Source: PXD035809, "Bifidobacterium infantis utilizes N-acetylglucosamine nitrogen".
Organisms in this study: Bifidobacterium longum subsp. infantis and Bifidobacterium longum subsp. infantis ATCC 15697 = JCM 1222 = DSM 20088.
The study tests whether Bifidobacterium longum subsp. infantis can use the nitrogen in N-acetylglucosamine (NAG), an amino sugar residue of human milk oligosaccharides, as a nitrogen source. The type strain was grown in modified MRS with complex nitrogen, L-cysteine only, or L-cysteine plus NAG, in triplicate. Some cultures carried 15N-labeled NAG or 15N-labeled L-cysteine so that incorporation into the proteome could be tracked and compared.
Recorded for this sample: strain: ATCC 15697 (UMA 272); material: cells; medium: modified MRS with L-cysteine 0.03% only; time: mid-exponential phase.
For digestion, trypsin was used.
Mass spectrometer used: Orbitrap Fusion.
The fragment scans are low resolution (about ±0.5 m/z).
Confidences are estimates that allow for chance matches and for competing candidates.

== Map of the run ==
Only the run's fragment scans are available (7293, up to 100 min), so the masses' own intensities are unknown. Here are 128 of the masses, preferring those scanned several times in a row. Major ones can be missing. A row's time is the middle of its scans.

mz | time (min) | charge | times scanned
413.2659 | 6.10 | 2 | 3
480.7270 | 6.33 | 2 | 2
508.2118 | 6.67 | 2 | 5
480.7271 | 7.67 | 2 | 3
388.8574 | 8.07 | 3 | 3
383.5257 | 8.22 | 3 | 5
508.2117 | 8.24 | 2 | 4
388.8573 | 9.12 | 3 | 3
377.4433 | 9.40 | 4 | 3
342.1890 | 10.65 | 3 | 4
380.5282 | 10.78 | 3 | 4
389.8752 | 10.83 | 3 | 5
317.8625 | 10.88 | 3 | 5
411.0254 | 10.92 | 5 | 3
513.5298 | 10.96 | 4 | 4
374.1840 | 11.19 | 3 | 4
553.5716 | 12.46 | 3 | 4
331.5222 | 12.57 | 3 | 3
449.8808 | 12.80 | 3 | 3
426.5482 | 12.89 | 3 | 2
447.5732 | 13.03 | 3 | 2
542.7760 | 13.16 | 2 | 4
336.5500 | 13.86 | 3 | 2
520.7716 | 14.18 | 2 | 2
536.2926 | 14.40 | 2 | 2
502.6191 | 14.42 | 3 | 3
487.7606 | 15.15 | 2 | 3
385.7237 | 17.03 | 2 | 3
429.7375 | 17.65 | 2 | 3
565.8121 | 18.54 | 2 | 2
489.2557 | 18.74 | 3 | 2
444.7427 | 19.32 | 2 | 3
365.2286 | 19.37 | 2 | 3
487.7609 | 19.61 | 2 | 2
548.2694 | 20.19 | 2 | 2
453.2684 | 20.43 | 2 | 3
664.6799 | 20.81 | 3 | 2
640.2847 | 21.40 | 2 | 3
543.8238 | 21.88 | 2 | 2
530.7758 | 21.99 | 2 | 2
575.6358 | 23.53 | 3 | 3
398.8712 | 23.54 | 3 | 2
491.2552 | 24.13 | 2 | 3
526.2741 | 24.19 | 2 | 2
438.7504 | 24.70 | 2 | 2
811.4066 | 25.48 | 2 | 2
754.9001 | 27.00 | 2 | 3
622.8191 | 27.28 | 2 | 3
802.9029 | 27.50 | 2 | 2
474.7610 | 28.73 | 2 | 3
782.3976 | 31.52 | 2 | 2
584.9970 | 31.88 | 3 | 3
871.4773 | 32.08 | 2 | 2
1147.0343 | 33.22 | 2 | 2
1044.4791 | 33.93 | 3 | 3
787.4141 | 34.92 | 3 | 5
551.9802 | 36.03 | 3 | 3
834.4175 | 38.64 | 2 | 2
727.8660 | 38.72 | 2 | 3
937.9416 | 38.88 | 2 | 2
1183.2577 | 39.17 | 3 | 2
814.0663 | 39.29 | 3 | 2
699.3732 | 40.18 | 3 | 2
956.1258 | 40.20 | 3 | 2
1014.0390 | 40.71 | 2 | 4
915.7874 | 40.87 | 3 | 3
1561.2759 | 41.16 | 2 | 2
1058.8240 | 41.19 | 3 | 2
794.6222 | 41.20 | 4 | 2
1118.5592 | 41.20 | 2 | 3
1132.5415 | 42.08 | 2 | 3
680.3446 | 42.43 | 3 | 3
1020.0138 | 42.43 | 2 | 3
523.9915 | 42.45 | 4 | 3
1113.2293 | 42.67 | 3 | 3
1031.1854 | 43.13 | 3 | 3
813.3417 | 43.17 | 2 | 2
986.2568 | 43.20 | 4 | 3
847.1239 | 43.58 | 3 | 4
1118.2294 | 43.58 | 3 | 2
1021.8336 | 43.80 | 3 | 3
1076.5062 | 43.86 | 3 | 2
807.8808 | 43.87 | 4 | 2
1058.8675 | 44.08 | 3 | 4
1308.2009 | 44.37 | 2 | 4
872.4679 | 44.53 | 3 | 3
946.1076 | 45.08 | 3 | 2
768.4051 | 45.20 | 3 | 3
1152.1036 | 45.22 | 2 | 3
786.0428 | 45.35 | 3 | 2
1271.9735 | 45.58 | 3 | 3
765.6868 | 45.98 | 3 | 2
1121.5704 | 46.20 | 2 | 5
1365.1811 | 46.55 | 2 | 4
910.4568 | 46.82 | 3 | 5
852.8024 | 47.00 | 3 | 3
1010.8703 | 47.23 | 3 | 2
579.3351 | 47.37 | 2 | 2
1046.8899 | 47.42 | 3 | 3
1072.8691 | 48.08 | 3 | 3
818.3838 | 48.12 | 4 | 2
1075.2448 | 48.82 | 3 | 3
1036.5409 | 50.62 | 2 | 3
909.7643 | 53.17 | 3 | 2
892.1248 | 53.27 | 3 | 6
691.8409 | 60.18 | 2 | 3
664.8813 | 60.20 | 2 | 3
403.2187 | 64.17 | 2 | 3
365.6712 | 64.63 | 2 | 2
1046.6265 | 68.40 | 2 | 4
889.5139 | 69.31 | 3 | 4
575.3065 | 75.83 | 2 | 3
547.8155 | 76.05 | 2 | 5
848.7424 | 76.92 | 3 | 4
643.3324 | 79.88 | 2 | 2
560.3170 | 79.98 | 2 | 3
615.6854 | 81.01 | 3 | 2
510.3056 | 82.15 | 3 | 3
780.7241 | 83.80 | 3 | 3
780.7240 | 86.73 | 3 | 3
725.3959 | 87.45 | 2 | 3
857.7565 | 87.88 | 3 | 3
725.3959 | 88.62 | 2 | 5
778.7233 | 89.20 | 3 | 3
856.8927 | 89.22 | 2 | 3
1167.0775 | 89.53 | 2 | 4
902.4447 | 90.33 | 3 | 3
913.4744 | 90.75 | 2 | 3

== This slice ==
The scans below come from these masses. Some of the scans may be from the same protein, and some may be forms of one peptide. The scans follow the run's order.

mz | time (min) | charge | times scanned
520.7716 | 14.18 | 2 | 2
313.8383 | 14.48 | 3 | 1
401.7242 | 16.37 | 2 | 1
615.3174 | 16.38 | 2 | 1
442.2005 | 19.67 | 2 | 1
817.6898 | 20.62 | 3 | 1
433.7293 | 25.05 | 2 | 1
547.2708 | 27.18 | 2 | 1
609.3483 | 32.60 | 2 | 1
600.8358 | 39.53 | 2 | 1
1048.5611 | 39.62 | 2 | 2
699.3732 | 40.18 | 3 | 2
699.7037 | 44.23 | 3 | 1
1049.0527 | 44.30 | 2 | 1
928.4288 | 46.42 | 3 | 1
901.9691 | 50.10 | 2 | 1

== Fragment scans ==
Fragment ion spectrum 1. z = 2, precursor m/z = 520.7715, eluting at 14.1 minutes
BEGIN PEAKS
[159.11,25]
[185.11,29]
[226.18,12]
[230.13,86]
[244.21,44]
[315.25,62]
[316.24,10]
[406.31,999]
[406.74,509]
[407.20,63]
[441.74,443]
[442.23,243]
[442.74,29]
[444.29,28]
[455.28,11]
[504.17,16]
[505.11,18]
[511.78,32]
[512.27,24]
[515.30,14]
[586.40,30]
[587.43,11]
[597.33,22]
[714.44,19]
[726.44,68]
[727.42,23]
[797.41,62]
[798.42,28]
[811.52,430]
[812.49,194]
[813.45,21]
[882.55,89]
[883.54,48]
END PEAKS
Matched peaks:
* 244.21 = y2 +PK
* 315.25 = y3 +A
* 444.29 = y4 +E
* 586.40 = y6 +AA
* 811.52 = y8 +PQ
* 406.31 = y8^2+
* 882.55 = y9 +A
* 441.74 = y9^2+
* 159.11 = b2 +SA
* 230.13 = b3 +A
* 455.28 = b5 +PQ
* 597.33 = b7 +AA
* 726.44 = b8 +E
* 797.41 = b9 +A
* 226.18 = y2-H2O
* 511.78 = p-H2O^2+
* 587.43 = y6 isotope
* 727.42 = b8 isotope
* 798.42 = b9 isotope
* 812.49 = y8 isotope
* 883.54 = y9 isotope
Proposed peptide: SAAPQAAEAPK (confidence 99%)
Source protein: Small ribosomal subunit protein uS3 (rpsC, B7GND4)

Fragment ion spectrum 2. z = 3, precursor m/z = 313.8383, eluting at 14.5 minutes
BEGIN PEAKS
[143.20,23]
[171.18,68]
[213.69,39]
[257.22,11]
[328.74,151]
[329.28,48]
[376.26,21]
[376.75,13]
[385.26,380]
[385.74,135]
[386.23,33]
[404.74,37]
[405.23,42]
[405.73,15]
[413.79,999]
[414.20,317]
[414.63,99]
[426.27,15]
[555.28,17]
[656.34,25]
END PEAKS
Matched peaks:
* 426.27 = y3 +NHR
* 555.28 = y4 +E
* 656.34 = y5 +T
* 328.74 = y5^2+
* 413.79 = y7^2+ +GI
* 171.18 = b2 +LG
* 376.26 = y6-H2O^2+
* 404.74 = y7-H2O^2+
* 143.20 = a2
* 385.26 = b4 or y6^2+
Proposed peptide: LGITENHR (confidence 99%)
Source protein: Small ribosomal subunit protein uS3 (rpsC, B7GND4)

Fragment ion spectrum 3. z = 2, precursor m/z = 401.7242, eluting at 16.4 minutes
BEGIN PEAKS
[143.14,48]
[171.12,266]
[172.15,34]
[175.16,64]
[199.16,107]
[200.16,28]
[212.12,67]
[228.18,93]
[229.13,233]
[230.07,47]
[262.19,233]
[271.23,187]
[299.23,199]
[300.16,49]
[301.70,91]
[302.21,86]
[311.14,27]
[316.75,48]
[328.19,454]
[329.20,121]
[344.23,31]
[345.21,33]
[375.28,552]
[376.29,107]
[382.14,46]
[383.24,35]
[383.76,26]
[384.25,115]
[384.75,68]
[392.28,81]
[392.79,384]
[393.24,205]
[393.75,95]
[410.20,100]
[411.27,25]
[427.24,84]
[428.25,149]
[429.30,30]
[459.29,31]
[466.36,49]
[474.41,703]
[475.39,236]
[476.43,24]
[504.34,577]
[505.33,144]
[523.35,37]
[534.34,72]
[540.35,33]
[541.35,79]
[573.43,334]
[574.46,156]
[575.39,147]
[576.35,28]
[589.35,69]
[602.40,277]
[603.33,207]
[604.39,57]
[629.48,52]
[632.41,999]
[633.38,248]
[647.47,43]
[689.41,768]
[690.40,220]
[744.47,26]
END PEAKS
Matched peaks:
* 175.16 = y1 +R
* 262.19 = y2 +S
* 375.28 = y3 +I
* 504.34 = y4 +E
* 575.39 = y5 +A
* 632.41 = y6 +G
* 316.75 = y6^2+
* 689.41 = y7 +G
* 345.21 = y7^2+
* 171.12 = b2 +LG
* 228.18 = b3 +G
* 299.23 = b4 +A
* 428.25 = b5 +E
* 541.35 = b6 +I
* 410.20 = b5-H2O
* 523.35 = b6-H2O
* 143.14 = a2
* 271.23 = a4
* 392.79 = p-H2O^2+
* 376.29 = y3 isotope
* 411.27 = b5-H2O isotope
* 429.30 = b5 isotope
* 505.33 = y4 isotope
* 576.35 = y5 isotope
* 633.38 = y6 isotope
* 690.40 = y7 isotope
Proposed peptide: LGGAEISR (confidence 99%)
Source protein: Small ribosomal subunit protein uS3 (rpsC, B7GND4)

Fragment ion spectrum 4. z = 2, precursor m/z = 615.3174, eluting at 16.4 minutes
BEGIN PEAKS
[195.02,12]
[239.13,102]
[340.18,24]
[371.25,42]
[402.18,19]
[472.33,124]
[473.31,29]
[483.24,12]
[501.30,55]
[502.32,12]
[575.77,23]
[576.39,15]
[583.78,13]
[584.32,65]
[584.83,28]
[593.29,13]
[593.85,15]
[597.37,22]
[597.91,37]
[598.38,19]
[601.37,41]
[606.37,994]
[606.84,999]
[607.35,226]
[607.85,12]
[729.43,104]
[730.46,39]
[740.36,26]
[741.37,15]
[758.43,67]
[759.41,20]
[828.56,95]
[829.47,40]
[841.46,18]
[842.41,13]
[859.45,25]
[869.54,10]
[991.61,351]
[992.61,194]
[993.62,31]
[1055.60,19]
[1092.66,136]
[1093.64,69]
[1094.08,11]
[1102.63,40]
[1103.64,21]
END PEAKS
Matched peaks:
* 371.25 = y3 +PVR
* 472.33 = y4 +T
* 729.43 = y6 +QE
* 828.56 = y7 +V
* 991.61 = y8 +Y
* 1092.66 = y9 +T
* 239.13 = b2 +HT
* 402.18 = b3 +Y
* 501.30 = b4 +V
* 758.43 = b6 +QE
* 859.45 = b7 +T
* 1055.60 = b9 +PV
* 584.32 = y5-NH3
* 483.24 = b4-H2O
* 740.36 = b6-H2O
* 841.46 = b7-H2O
* 606.37 = p-H2O^2+
* 502.32 = b4 isotope
* 759.41 = b6 isotope
* 829.47 = y7 isotope
* 992.61 = y8 isotope
* 1093.64 = y9 isotope
Proposed peptide: HTYVQETPVR (confidence 99%)
Source protein: OsmC family protein (Blon_2143, B7GUQ8)

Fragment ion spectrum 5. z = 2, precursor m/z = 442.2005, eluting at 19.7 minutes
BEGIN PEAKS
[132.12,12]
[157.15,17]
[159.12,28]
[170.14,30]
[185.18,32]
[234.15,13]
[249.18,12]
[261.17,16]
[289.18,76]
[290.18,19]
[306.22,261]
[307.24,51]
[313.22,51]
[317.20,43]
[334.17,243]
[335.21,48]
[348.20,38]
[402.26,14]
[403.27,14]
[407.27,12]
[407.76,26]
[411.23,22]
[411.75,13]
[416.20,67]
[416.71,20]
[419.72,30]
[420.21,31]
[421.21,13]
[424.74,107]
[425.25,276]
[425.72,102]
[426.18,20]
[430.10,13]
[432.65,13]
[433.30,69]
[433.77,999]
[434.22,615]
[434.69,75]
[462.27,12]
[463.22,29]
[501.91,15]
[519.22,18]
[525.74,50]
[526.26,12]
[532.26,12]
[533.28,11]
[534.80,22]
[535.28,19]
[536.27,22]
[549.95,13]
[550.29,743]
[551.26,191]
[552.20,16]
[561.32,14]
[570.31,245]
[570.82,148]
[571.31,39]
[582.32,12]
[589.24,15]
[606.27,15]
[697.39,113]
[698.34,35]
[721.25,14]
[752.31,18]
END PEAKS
Matched peaks:
* 348.20 = y3 +SNK
* 463.22 = y4 +D
* 550.29 = y5 +S
* 697.39 = y6 +F
* 334.17 = b2 +WF
* 536.27 = b4 +SD
* 306.22 = a2
* 433.30 = p-H2O^2+
* 551.26 = y5 isotope
* 698.34 = y6 isotope
Proposed peptide: WFSDSNK (confidence 99%)
Source protein: Small ribosomal subunit protein uS3 (rpsC, B7GND4)

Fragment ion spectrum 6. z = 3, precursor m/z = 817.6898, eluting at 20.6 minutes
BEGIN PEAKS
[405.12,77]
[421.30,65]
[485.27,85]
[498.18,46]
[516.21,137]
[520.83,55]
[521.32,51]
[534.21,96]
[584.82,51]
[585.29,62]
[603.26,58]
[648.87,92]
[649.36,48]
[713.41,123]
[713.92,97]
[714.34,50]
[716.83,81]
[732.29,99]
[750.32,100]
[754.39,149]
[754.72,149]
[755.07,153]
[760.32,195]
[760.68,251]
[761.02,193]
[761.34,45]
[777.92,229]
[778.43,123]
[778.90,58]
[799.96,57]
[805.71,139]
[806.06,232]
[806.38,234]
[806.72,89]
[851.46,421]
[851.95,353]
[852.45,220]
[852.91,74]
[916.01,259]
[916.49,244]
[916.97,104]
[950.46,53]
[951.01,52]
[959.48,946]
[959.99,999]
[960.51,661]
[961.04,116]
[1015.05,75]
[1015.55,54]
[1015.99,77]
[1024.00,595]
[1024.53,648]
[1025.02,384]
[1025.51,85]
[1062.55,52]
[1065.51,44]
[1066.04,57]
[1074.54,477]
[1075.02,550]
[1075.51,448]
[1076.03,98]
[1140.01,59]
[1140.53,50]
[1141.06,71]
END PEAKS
Matched peaks:
* 485.27 = y4
* 421.30 = y7^2+ +QNN
* 520.83 = y9^2+ +AQ
* 584.82 = y10^2+ +Q
* 648.87 = y11^2+ +Q
* 777.92 = y13^2+ +EE
* 851.46 = y14^2+ +F
* 916.01 = y15^2+ +E
* 959.48 = y16^2+ +S
* 1024.00 = y17^2+ +E
* 1074.54 = y18^2+ +T
* 716.83 = y18^3+
* 1140.01 = y19^2+ +M
* 760.68 = y19^3+
* 405.12 = b4
* 534.21 = b5 +E
* 750.32 = b7 +SE
* 806.06 = b14^2+
* 516.21 = b5-H2O
* 603.26 = b6-H2O
* 732.29 = b7-H2O
* 713.41 = y6 or y12^2+
Proposed peptide: GDMTESEFEEQQAQQNNRPGR (confidence 99%)
Source protein: Small ribosomal subunit protein uS3 (rpsC, B7GND4)

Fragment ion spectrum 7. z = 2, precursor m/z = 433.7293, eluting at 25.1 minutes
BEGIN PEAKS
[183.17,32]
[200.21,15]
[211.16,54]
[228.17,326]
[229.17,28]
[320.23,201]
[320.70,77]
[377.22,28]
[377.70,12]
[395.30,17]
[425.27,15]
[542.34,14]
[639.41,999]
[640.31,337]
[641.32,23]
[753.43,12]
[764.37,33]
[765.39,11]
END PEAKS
Matched peaks:
* 395.30 = y3 +GYR
* 639.41 = y5 +PF
* 228.17 = b2 +IN
* 211.16 = b2-NH3
* 200.21 = a2
* 320.23 = y2-H2O or y5^2+
* 640.31 = y5 isotope
Proposed peptide: INPFGYR (confidence 99%)
Source protein: Small ribosomal subunit protein uS3 (rpsC, B7GND4)

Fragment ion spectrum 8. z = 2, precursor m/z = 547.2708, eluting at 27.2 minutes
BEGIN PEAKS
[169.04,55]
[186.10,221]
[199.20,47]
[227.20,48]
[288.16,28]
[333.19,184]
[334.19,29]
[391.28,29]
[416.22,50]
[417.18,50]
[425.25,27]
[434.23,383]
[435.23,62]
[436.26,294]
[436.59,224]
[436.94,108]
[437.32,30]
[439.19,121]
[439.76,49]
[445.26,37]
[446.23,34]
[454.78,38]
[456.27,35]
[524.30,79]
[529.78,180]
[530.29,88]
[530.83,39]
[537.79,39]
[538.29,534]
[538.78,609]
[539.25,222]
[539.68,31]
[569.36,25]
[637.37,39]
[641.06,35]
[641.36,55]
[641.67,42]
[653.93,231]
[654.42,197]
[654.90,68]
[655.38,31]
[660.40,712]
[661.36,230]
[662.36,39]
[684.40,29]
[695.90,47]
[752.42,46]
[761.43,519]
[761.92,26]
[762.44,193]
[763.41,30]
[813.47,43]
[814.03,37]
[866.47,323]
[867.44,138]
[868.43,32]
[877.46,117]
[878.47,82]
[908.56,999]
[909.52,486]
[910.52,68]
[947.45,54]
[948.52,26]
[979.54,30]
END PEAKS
Matched peaks:
* 391.28 = y3 +LMK
* 660.40 = y6 +PGD
* 761.43 = y7 +T
* 908.56 = y8 +F
* 454.78 = y8^2+
* 186.10 = b2 +GQ
* 333.19 = b3 +F
* 434.23 = b4 +T
* 947.45 = b9
* 169.04 = b2-NH3
* 416.22 = b4-H2O
* 538.29 = p-H2O^2+
* 435.23 = b4 isotope
* 661.36 = y6 isotope
* 909.52 = y8 isotope
* 948.52 = b9 isotope
Proposed peptide: GQFTPGDLMK (confidence 99%)
Source protein: OsmC family protein (Blon_2143, B7GUQ8)

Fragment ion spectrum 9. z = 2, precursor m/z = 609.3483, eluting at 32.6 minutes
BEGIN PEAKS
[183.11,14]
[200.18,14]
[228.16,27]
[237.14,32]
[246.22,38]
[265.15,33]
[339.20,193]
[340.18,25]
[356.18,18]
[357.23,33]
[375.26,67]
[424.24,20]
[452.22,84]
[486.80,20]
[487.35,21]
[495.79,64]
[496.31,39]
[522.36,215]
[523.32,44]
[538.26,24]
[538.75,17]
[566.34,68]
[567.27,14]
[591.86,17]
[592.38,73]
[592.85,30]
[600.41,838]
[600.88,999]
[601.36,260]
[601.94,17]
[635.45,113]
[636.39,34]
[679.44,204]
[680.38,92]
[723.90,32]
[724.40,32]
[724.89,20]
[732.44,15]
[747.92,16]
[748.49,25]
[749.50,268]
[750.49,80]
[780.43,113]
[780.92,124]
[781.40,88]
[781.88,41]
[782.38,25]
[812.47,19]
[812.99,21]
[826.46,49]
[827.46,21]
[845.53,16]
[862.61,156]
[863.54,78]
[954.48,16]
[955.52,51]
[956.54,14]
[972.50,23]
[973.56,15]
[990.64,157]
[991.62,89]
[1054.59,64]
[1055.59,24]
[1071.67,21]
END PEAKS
Matched peaks:
* 246.22 = y2 +VK
* 375.26 = y3 +E
* 522.36 = y4 +F
* 635.45 = y5 +I
* 749.50 = y6 +N
* 862.61 = y7 +L
* 990.64 = y8 +Q
* 228.16 = b2 +QV
* 972.50 = b8
* 357.23 = y3-H2O
* 339.20 = b3-NH3
* 452.22 = b4-NH3
* 566.34 = b5-NH3
* 679.44 = b6-NH3
* 826.46 = b7-NH3
* 955.52 = b8-NH3
* 1054.59 = b9-NH3
* 200.18 = a2
* 600.41 = p-H2O^2+
* 523.32 = y4 isotope
* 567.27 = b5-NH3 isotope
* 636.39 = y5 isotope
* 680.38 = b6-NH3 isotope
* 750.49 = y6 isotope
* 827.46 = b7-NH3 isotope
* 863.54 = y7 isotope
* 956.54 = b8-NH3 isotope
* 991.62 = y8 isotope
* 1055.59 = b9-NH3 isotope
Proposed peptide: QVQLNIFEVK (confidence 99%)
Source protein: Small ribosomal subunit protein uS3 (rpsC, B7GND4)

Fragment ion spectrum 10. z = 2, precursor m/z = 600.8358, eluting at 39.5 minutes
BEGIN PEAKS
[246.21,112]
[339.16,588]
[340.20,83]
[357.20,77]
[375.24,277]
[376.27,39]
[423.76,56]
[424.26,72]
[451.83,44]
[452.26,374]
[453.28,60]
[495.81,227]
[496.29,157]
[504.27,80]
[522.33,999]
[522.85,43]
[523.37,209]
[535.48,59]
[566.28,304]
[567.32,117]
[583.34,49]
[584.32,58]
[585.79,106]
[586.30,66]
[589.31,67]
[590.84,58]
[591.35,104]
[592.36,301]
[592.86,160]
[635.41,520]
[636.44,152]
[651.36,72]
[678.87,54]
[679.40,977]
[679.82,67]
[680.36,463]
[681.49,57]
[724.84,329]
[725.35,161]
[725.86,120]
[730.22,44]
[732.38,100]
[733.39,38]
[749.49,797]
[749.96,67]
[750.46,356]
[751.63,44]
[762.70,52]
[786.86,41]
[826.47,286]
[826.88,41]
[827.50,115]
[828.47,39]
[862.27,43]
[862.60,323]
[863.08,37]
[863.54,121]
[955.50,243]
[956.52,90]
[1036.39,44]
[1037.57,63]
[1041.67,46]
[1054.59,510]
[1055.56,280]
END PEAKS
Against scan 9, this peptide measures about 17.03 Da lighter. Recurring here: that scan's y2, y3, y4, y5, y6 and y7. Moved by the same mass: that scan's b8 to 955.50.
Matched peaks:
* 246.21 = y2 +VK
* 375.24 = y3 +E
* 522.33 = y4 +F
* 635.41 = y5 +I
* 749.49 = y6 +N
* 862.60 = y7 +L
* 495.81 = y8^2+ +Q
* 339.16 = b3 +(-17.03)-QVQ
* 452.26 = b4 +L
* 566.28 = b5 +N
* 679.40 = b6 +I
* 826.47 = b7 +F
* 955.50 = b8 +E
* 1054.59 = b9 +V
* 357.20 = y3-H2O
* 504.27 = y4-H2O
* 732.38 = y6-NH3
* 1037.57 = b9-NH3
* 424.26 = a4
* 651.36 = a6
* 376.27 = y3 isotope
* 453.28 = b4 isotope
* 567.32 = b5 isotope
* 636.44 = y5 isotope
* 733.39 = y6-NH3 isotope
* 956.52 = b8 isotope
* 1055.56 = b9 isotope
Proposed peptide: (-17.03)-QVQLNIFEVK (confidence 99%)
Source protein: Small ribosomal subunit protein uS3 (rpsC, B7GND4)

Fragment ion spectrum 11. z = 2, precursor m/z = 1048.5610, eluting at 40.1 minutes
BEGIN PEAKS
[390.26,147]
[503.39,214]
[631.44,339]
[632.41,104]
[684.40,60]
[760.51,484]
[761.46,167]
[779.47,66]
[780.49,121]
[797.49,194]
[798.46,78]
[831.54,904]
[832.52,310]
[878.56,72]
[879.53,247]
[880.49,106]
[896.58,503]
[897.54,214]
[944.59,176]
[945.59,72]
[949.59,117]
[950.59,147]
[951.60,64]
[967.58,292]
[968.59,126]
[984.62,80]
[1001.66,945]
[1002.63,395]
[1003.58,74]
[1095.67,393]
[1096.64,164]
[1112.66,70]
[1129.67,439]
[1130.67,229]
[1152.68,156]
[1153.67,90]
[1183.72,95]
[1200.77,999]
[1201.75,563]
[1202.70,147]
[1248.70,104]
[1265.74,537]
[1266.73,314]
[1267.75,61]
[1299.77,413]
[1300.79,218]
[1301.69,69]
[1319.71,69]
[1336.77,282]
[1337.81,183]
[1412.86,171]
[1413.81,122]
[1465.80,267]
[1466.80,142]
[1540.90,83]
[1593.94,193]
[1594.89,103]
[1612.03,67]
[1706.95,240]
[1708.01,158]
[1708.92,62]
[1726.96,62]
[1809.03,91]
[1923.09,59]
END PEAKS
Matched peaks:
* 390.26 = y3 +TNR
* 503.39 = y4 +L
* 631.44 = y5 +Q
* 760.51 = y6 +E
* 831.54 = y7 +A
* 944.59 = y8 +I
* 1001.66 = y9 +G
* 1129.67 = y10 +Q
* 1200.77 = y11 +A
* 1299.77 = y12 +V
* 1412.86 = y13 +L
* 1540.90 = y14 +Q
* 1612.03 = y15 +A
* 1726.96 = y16 +D
* 684.40 = b7
* 797.49 = b8 +L
* 896.58 = b9 +V
* 967.58 = b10 +A
* 1095.67 = b11 +Q
* 1152.68 = b12 +G
* 1265.74 = b13 +I
* 1336.77 = b14 +A
* 1465.80 = b15 +E
* 1593.94 = b16 +Q
* 1706.95 = b17 +L
* 984.62 = y9-NH3
* 1112.66 = y10-NH3
* 1183.72 = y11-NH3
* 779.47 = b8-H2O
* 780.49 = b8-NH3
* 878.56 = b9-H2O
* 879.53 = b9-NH3
* 949.59 = b10-H2O
* 950.59 = b10-NH3
* 1248.70 = b13-NH3
* 1319.71 = b14-NH3
* 632.41 = y5 isotope
* 761.46 = y6 isotope
* 798.46 = b8 isotope
* 832.52 = y7 isotope
* 880.49 = b9-NH3 isotope
* 897.54 = b9 isotope
* 945.59 = y8 isotope
* 951.60 = b10-NH3 isotope
* 968.59 = b10 isotope
* 1002.63 = y9 isotope
* 1096.64 = b11 isotope
* 1130.67 = y10 isotope
* 1153.67 = b12 isotope
* 1201.75 = y11 isotope
* 1266.73 = b13 isotope
* 1300.79 = y12 isotope
* 1337.81 = b14 isotope
* 1413.81 = y13 isotope
* 1466.80 = b15 isotope
* 1708.01 = b17 isotope
Proposed peptide: NAALDAQLVAQGIAEQLTNR (confidence 99%)
Source protein: Small ribosomal subunit protein uS3 (rpsC, B7GND4)

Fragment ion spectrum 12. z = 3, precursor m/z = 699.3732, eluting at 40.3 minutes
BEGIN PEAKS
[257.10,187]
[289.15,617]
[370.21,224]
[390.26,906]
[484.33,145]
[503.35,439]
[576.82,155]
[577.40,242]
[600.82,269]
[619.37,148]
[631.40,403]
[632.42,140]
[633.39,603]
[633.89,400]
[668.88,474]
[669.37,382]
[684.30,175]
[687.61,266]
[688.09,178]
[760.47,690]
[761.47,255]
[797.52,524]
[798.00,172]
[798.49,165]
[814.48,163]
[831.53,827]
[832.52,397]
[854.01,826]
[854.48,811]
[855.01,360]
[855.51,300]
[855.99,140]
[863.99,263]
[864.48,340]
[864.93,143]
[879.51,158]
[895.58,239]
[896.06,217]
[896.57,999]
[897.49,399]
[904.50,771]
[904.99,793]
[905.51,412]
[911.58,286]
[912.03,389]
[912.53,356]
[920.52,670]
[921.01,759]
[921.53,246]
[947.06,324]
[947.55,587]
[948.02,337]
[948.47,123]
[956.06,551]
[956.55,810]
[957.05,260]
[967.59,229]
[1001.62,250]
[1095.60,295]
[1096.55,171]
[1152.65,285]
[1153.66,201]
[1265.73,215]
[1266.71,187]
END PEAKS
Same neutral mass as scan 11, in a different charge state and at about the same time. Shared peaks include that scan's b12, b13, y3, y4, y5, y6, y7 and y9.
Matched peaks:
* 289.15 = y2 +NR
* 390.26 = y3 +T
* 503.35 = y4 +L
* 631.40 = y5 +Q
* 760.47 = y6 +E
* 831.53 = y7 +A
* 1001.62 = y9 +GI
* 600.82 = y11^2+ +AQ
* 863.99 = y16^2+
* 920.52 = y17^2+ +L
* 956.06 = y18^2+ +A
* 257.10 = b3 +NAA
* 370.21 = b4 +L
* 684.30 = b7 +DAQ
* 896.57 = b9 +LV
* 967.59 = b10 +A
* 484.33 = b10^2+
* 1095.60 = b11 +Q
* 1152.65 = b12 +G
* 576.82 = b12^2+
* 1265.73 = b13 +I
* 633.39 = b13^2+
* 668.88 = b14^2+ +A
* 854.01 = b17^2+ +EQL
* 904.50 = b18^2+ +T
* 814.48 = y7-NH3
* 911.58 = y17-H2O^2+
* 879.51 = b9-NH3
* 895.58 = b18-H2O^2+
* 797.52 = b16^2+ or b8
* 632.42 = y5 isotope
* 761.47 = y6 isotope
* 832.52 = y7 isotope
* 897.49 = b9 isotope
* 1096.55 = b11 isotope
* 1153.66 = b12 isotope
* 1266.71 = b13 isotope
Proposed peptide: NAALDAQLVAQGIAEQLTNR (confidence 99%)
Source protein: Small ribosomal subunit protein uS3 (rpsC, B7GND4)

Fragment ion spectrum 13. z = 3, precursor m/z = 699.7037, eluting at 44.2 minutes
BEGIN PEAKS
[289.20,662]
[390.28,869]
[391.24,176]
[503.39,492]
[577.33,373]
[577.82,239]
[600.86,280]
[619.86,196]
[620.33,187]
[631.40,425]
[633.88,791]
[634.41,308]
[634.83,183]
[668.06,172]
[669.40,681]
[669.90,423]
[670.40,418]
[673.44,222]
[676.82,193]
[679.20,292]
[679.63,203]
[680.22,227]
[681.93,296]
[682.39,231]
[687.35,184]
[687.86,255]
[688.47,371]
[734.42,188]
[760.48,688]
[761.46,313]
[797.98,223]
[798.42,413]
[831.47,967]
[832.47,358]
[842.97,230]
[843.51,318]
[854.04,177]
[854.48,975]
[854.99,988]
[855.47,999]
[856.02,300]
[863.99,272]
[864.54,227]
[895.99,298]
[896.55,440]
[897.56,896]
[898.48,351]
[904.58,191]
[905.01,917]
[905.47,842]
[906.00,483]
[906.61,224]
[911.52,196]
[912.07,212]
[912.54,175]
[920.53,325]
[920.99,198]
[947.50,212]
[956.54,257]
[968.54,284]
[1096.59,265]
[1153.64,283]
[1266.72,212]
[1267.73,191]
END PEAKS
Compared with scan 11, this peptide measures about 0.98 Da heavier. The peaks in common include scan 11's y3, y4, y5, y6 and y7.
Matched peaks:
* 289.20 = y2 +NR
* 390.28 = y3 +T
* 503.39 = y4 +L
* 631.40 = y5 +Q
* 760.48 = y6 +E
* 831.47 = y7 +A
* 600.86 = y11^2+
* 863.99 = y16^2+
* 920.53 = y17^2+ +L
* 798.42 = b8
* 897.56 = b9 +V
* 968.54 = b10 +A
* 1096.59 = b11 +Q
* 1153.64 = b12 +G
* 577.33 = b12^2+
* 1266.72 = b13 +I
* 633.88 = b13^2+
* 669.40 = b14^2+ +A
* 854.48 = b17^2+ +EQL
* 905.01 = b18^2+ +T
* 911.52 = y17-H2O^2+
* 895.99 = b18-H2O^2+
* 391.24 = y3 isotope
* 761.46 = y6 isotope
* 832.47 = y7 isotope
* 898.48 = b9 isotope
* 1267.73 = b13 isotope
Proposed peptide: N(+0.98)AALDAQLVAQGIAEQLTNR (confidence 75%); or NAALDAQ(+0.98)LVAQGIAEQLTNR (confidence 15%)
Source protein: Small ribosomal subunit protein uS3 (rpsC, B7GND4)

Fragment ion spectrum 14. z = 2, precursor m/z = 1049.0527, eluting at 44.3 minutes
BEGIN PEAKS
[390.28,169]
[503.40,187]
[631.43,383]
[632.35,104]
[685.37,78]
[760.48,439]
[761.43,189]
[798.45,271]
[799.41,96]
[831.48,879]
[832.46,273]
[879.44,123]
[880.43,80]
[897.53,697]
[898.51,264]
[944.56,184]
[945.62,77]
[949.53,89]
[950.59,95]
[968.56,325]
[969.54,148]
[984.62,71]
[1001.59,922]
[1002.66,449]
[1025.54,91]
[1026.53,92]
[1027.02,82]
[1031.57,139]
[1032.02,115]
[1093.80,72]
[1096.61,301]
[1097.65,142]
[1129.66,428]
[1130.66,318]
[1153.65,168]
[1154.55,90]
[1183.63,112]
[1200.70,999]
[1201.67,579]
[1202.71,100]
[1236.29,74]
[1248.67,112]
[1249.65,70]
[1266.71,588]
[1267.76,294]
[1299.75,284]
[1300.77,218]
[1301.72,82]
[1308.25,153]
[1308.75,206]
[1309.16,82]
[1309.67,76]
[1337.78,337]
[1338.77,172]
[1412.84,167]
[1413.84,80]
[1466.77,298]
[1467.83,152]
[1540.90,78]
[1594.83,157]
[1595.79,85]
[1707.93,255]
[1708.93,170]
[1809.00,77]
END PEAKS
Against scan 11, the neutral mass is about 0.98 Da heavier. The peaks in common include that scan's y7, y8, y9, y10, y11, y12, y13 and y14.
Matched peaks:
* 390.28 = y3 +TNR
* 503.40 = y4 +L
* 631.43 = y5 +Q
* 760.48 = y6 +E
* 831.48 = y7 +A
* 944.56 = y8 +I
* 1001.59 = y9 +G
* 1129.66 = y10 +Q
* 1200.70 = y11 +A
* 1299.75 = y12 +V
* 1412.84 = y13 +L
* 1540.90 = y14 +Q
* 685.37 = b7
* 798.45 = b8 +L
* 897.53 = b9 +V
* 968.56 = b10 +A
* 1096.61 = b11 +Q
* 1153.65 = b12 +G
* 1266.71 = b13 +I
* 1337.78 = b14 +A
* 1466.77 = b15 +E
* 1594.83 = b16 +Q
* 1707.93 = b17 +L
* 1809.00 = b18 +T
* 984.62 = y9-NH3
* 1183.63 = y11-NH3
* 879.44 = b9-H2O
* 950.59 = b10-H2O
* 1248.67 = b13-H2O
* 632.35 = y5 isotope
* 761.43 = y6 isotope
* 799.41 = b8 isotope
* 832.46 = y7 isotope
* 898.51 = b9 isotope
* 945.62 = y8 isotope
* 969.54 = b10 isotope
* 1002.66 = y9 isotope
* 1097.65 = b11 isotope
* 1130.66 = y10 isotope
* 1154.55 = b12 isotope
* 1201.67 = y11 isotope
* 1267.76 = b13 isotope
* 1300.77 = y12 isotope
* 1338.77 = b14 isotope
* 1413.84 = y13 isotope
* 1467.83 = b15 isotope
* 1595.79 = b16 isotope
Proposed peptide: N(+0.98)AALDAQLVAQGIAEQLTNR (confidence 95%)
Source protein: Small ribosomal subunit protein uS3 (rpsC, B7GND4)

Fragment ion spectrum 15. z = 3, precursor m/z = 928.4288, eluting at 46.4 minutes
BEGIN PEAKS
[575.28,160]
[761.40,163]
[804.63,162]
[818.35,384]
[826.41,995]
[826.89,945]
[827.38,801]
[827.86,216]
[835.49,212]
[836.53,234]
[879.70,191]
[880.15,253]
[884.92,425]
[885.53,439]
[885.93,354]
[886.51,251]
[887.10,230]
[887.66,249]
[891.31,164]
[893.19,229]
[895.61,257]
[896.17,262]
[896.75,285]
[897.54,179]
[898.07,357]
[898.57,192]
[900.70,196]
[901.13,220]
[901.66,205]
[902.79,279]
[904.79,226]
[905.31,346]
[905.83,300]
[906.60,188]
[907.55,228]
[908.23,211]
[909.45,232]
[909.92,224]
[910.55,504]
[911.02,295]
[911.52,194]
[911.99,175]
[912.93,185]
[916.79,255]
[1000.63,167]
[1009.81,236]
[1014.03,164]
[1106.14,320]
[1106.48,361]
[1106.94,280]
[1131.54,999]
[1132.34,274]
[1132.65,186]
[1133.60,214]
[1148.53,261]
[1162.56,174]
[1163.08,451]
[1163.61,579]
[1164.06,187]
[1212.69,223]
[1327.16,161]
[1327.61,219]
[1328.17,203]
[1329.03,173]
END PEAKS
Matched peaks: none made
Proposed peptide: no peptide assigned

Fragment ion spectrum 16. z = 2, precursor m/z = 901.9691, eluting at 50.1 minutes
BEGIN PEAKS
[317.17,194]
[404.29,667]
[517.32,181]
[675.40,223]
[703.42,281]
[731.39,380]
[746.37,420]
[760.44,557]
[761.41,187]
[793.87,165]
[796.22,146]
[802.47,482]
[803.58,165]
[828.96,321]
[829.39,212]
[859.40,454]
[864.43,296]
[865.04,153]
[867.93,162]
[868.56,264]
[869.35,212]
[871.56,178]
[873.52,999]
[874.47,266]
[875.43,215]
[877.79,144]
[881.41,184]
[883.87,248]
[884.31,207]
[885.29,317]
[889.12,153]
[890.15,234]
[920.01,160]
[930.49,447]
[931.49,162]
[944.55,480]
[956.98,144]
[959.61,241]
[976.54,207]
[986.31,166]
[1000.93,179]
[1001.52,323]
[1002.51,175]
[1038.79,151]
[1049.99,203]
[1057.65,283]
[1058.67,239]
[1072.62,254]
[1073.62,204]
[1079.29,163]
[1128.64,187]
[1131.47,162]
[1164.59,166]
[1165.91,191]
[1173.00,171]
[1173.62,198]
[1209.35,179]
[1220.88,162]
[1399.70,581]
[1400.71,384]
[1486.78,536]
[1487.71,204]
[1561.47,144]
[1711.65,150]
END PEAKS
Matched peaks:
* 317.17 = y3 +AAR
* 404.29 = y4 +S
* 517.32 = y5 +L
* 731.39 = y7 +DV
* 802.47 = y8 +A
* 873.52 = y9 +A
* 944.55 = y10 +A
* 1057.65 = y11 +L
* 1128.64 = y12 +A
* 796.22 = y16^2+
* 675.40 = b6
* 746.37 = b7 +A
* 859.40 = b8 +L
* 930.49 = b9 +A
* 1001.52 = b10 +A
* 1072.62 = b11 +A
* 1399.70 = b14 +DVL
* 1486.78 = b15 +S
* 803.58 = y8 isotope
* 874.47 = y9 isotope
* 931.49 = b9 isotope
* 1002.51 = b10 isotope
* 1058.67 = y11 isotope
* 1073.62 = b11 isotope
* 1400.71 = b14 isotope
* 1487.71 = b15 isotope
Proposed peptide: (-17.03)-QTLYDAALAAADVLSAAR (confidence 99%)
Source protein: DNA repair protein RecN (Blon_1861, B7GTM6)

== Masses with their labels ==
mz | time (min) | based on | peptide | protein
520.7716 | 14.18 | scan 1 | SAAPQAAEAPK | rpsC
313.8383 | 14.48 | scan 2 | LGITENHR | rpsC
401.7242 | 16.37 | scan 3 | LGGAEISR | rpsC
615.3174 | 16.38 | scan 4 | HTYVQETPVR | OsmC family protein (B7GUQ8)
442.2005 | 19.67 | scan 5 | WFSDSNK | rpsC
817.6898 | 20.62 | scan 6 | GDMTESEFEEQQAQQNNRPGR | rpsC
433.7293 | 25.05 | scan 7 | INPFGYR | rpsC
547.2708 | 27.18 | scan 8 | GQFTPGDLMK | OsmC family protein (B7GUQ8)
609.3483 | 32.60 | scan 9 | QVQLNIFEVK | rpsC
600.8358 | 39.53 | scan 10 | (-17.03)-QVQLNIFEVK | rpsC
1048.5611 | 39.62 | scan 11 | NAALDAQLVAQGIAEQLTNR | rpsC
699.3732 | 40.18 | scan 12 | NAALDAQLVAQGIAEQLTNR | rpsC
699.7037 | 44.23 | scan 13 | N(+0.98)AALDAQLVAQGIAEQLTNR (site uncertain) | rpsC
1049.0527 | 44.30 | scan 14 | N(+0.98)AALDAQLVAQGIAEQLTNR | rpsC
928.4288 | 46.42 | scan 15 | unknown | -
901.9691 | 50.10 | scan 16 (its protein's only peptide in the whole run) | (-17.03)-QTLYDAALAAADVLSAAR | DNA repair protein RecN (B7GTM6) (rests on one peptide)

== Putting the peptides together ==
- Scans 1, 2, 3, 5, 6, 7, 9, 10, 11, 12, 13 and 14: 8 peptides of Small ribosomal subunit protein uS3 (rpsC, B7GND4). These scans cover residues 5-19, 22-28, 102-131, 161-168, 209-229 and 242-252 of its 267 residues.
- Scans 4 and 8: 2 peptides of OsmC family protein (Blon_2143, B7GUQ8). These scans cover residues 32-41 and 121-130 of its 137 residues.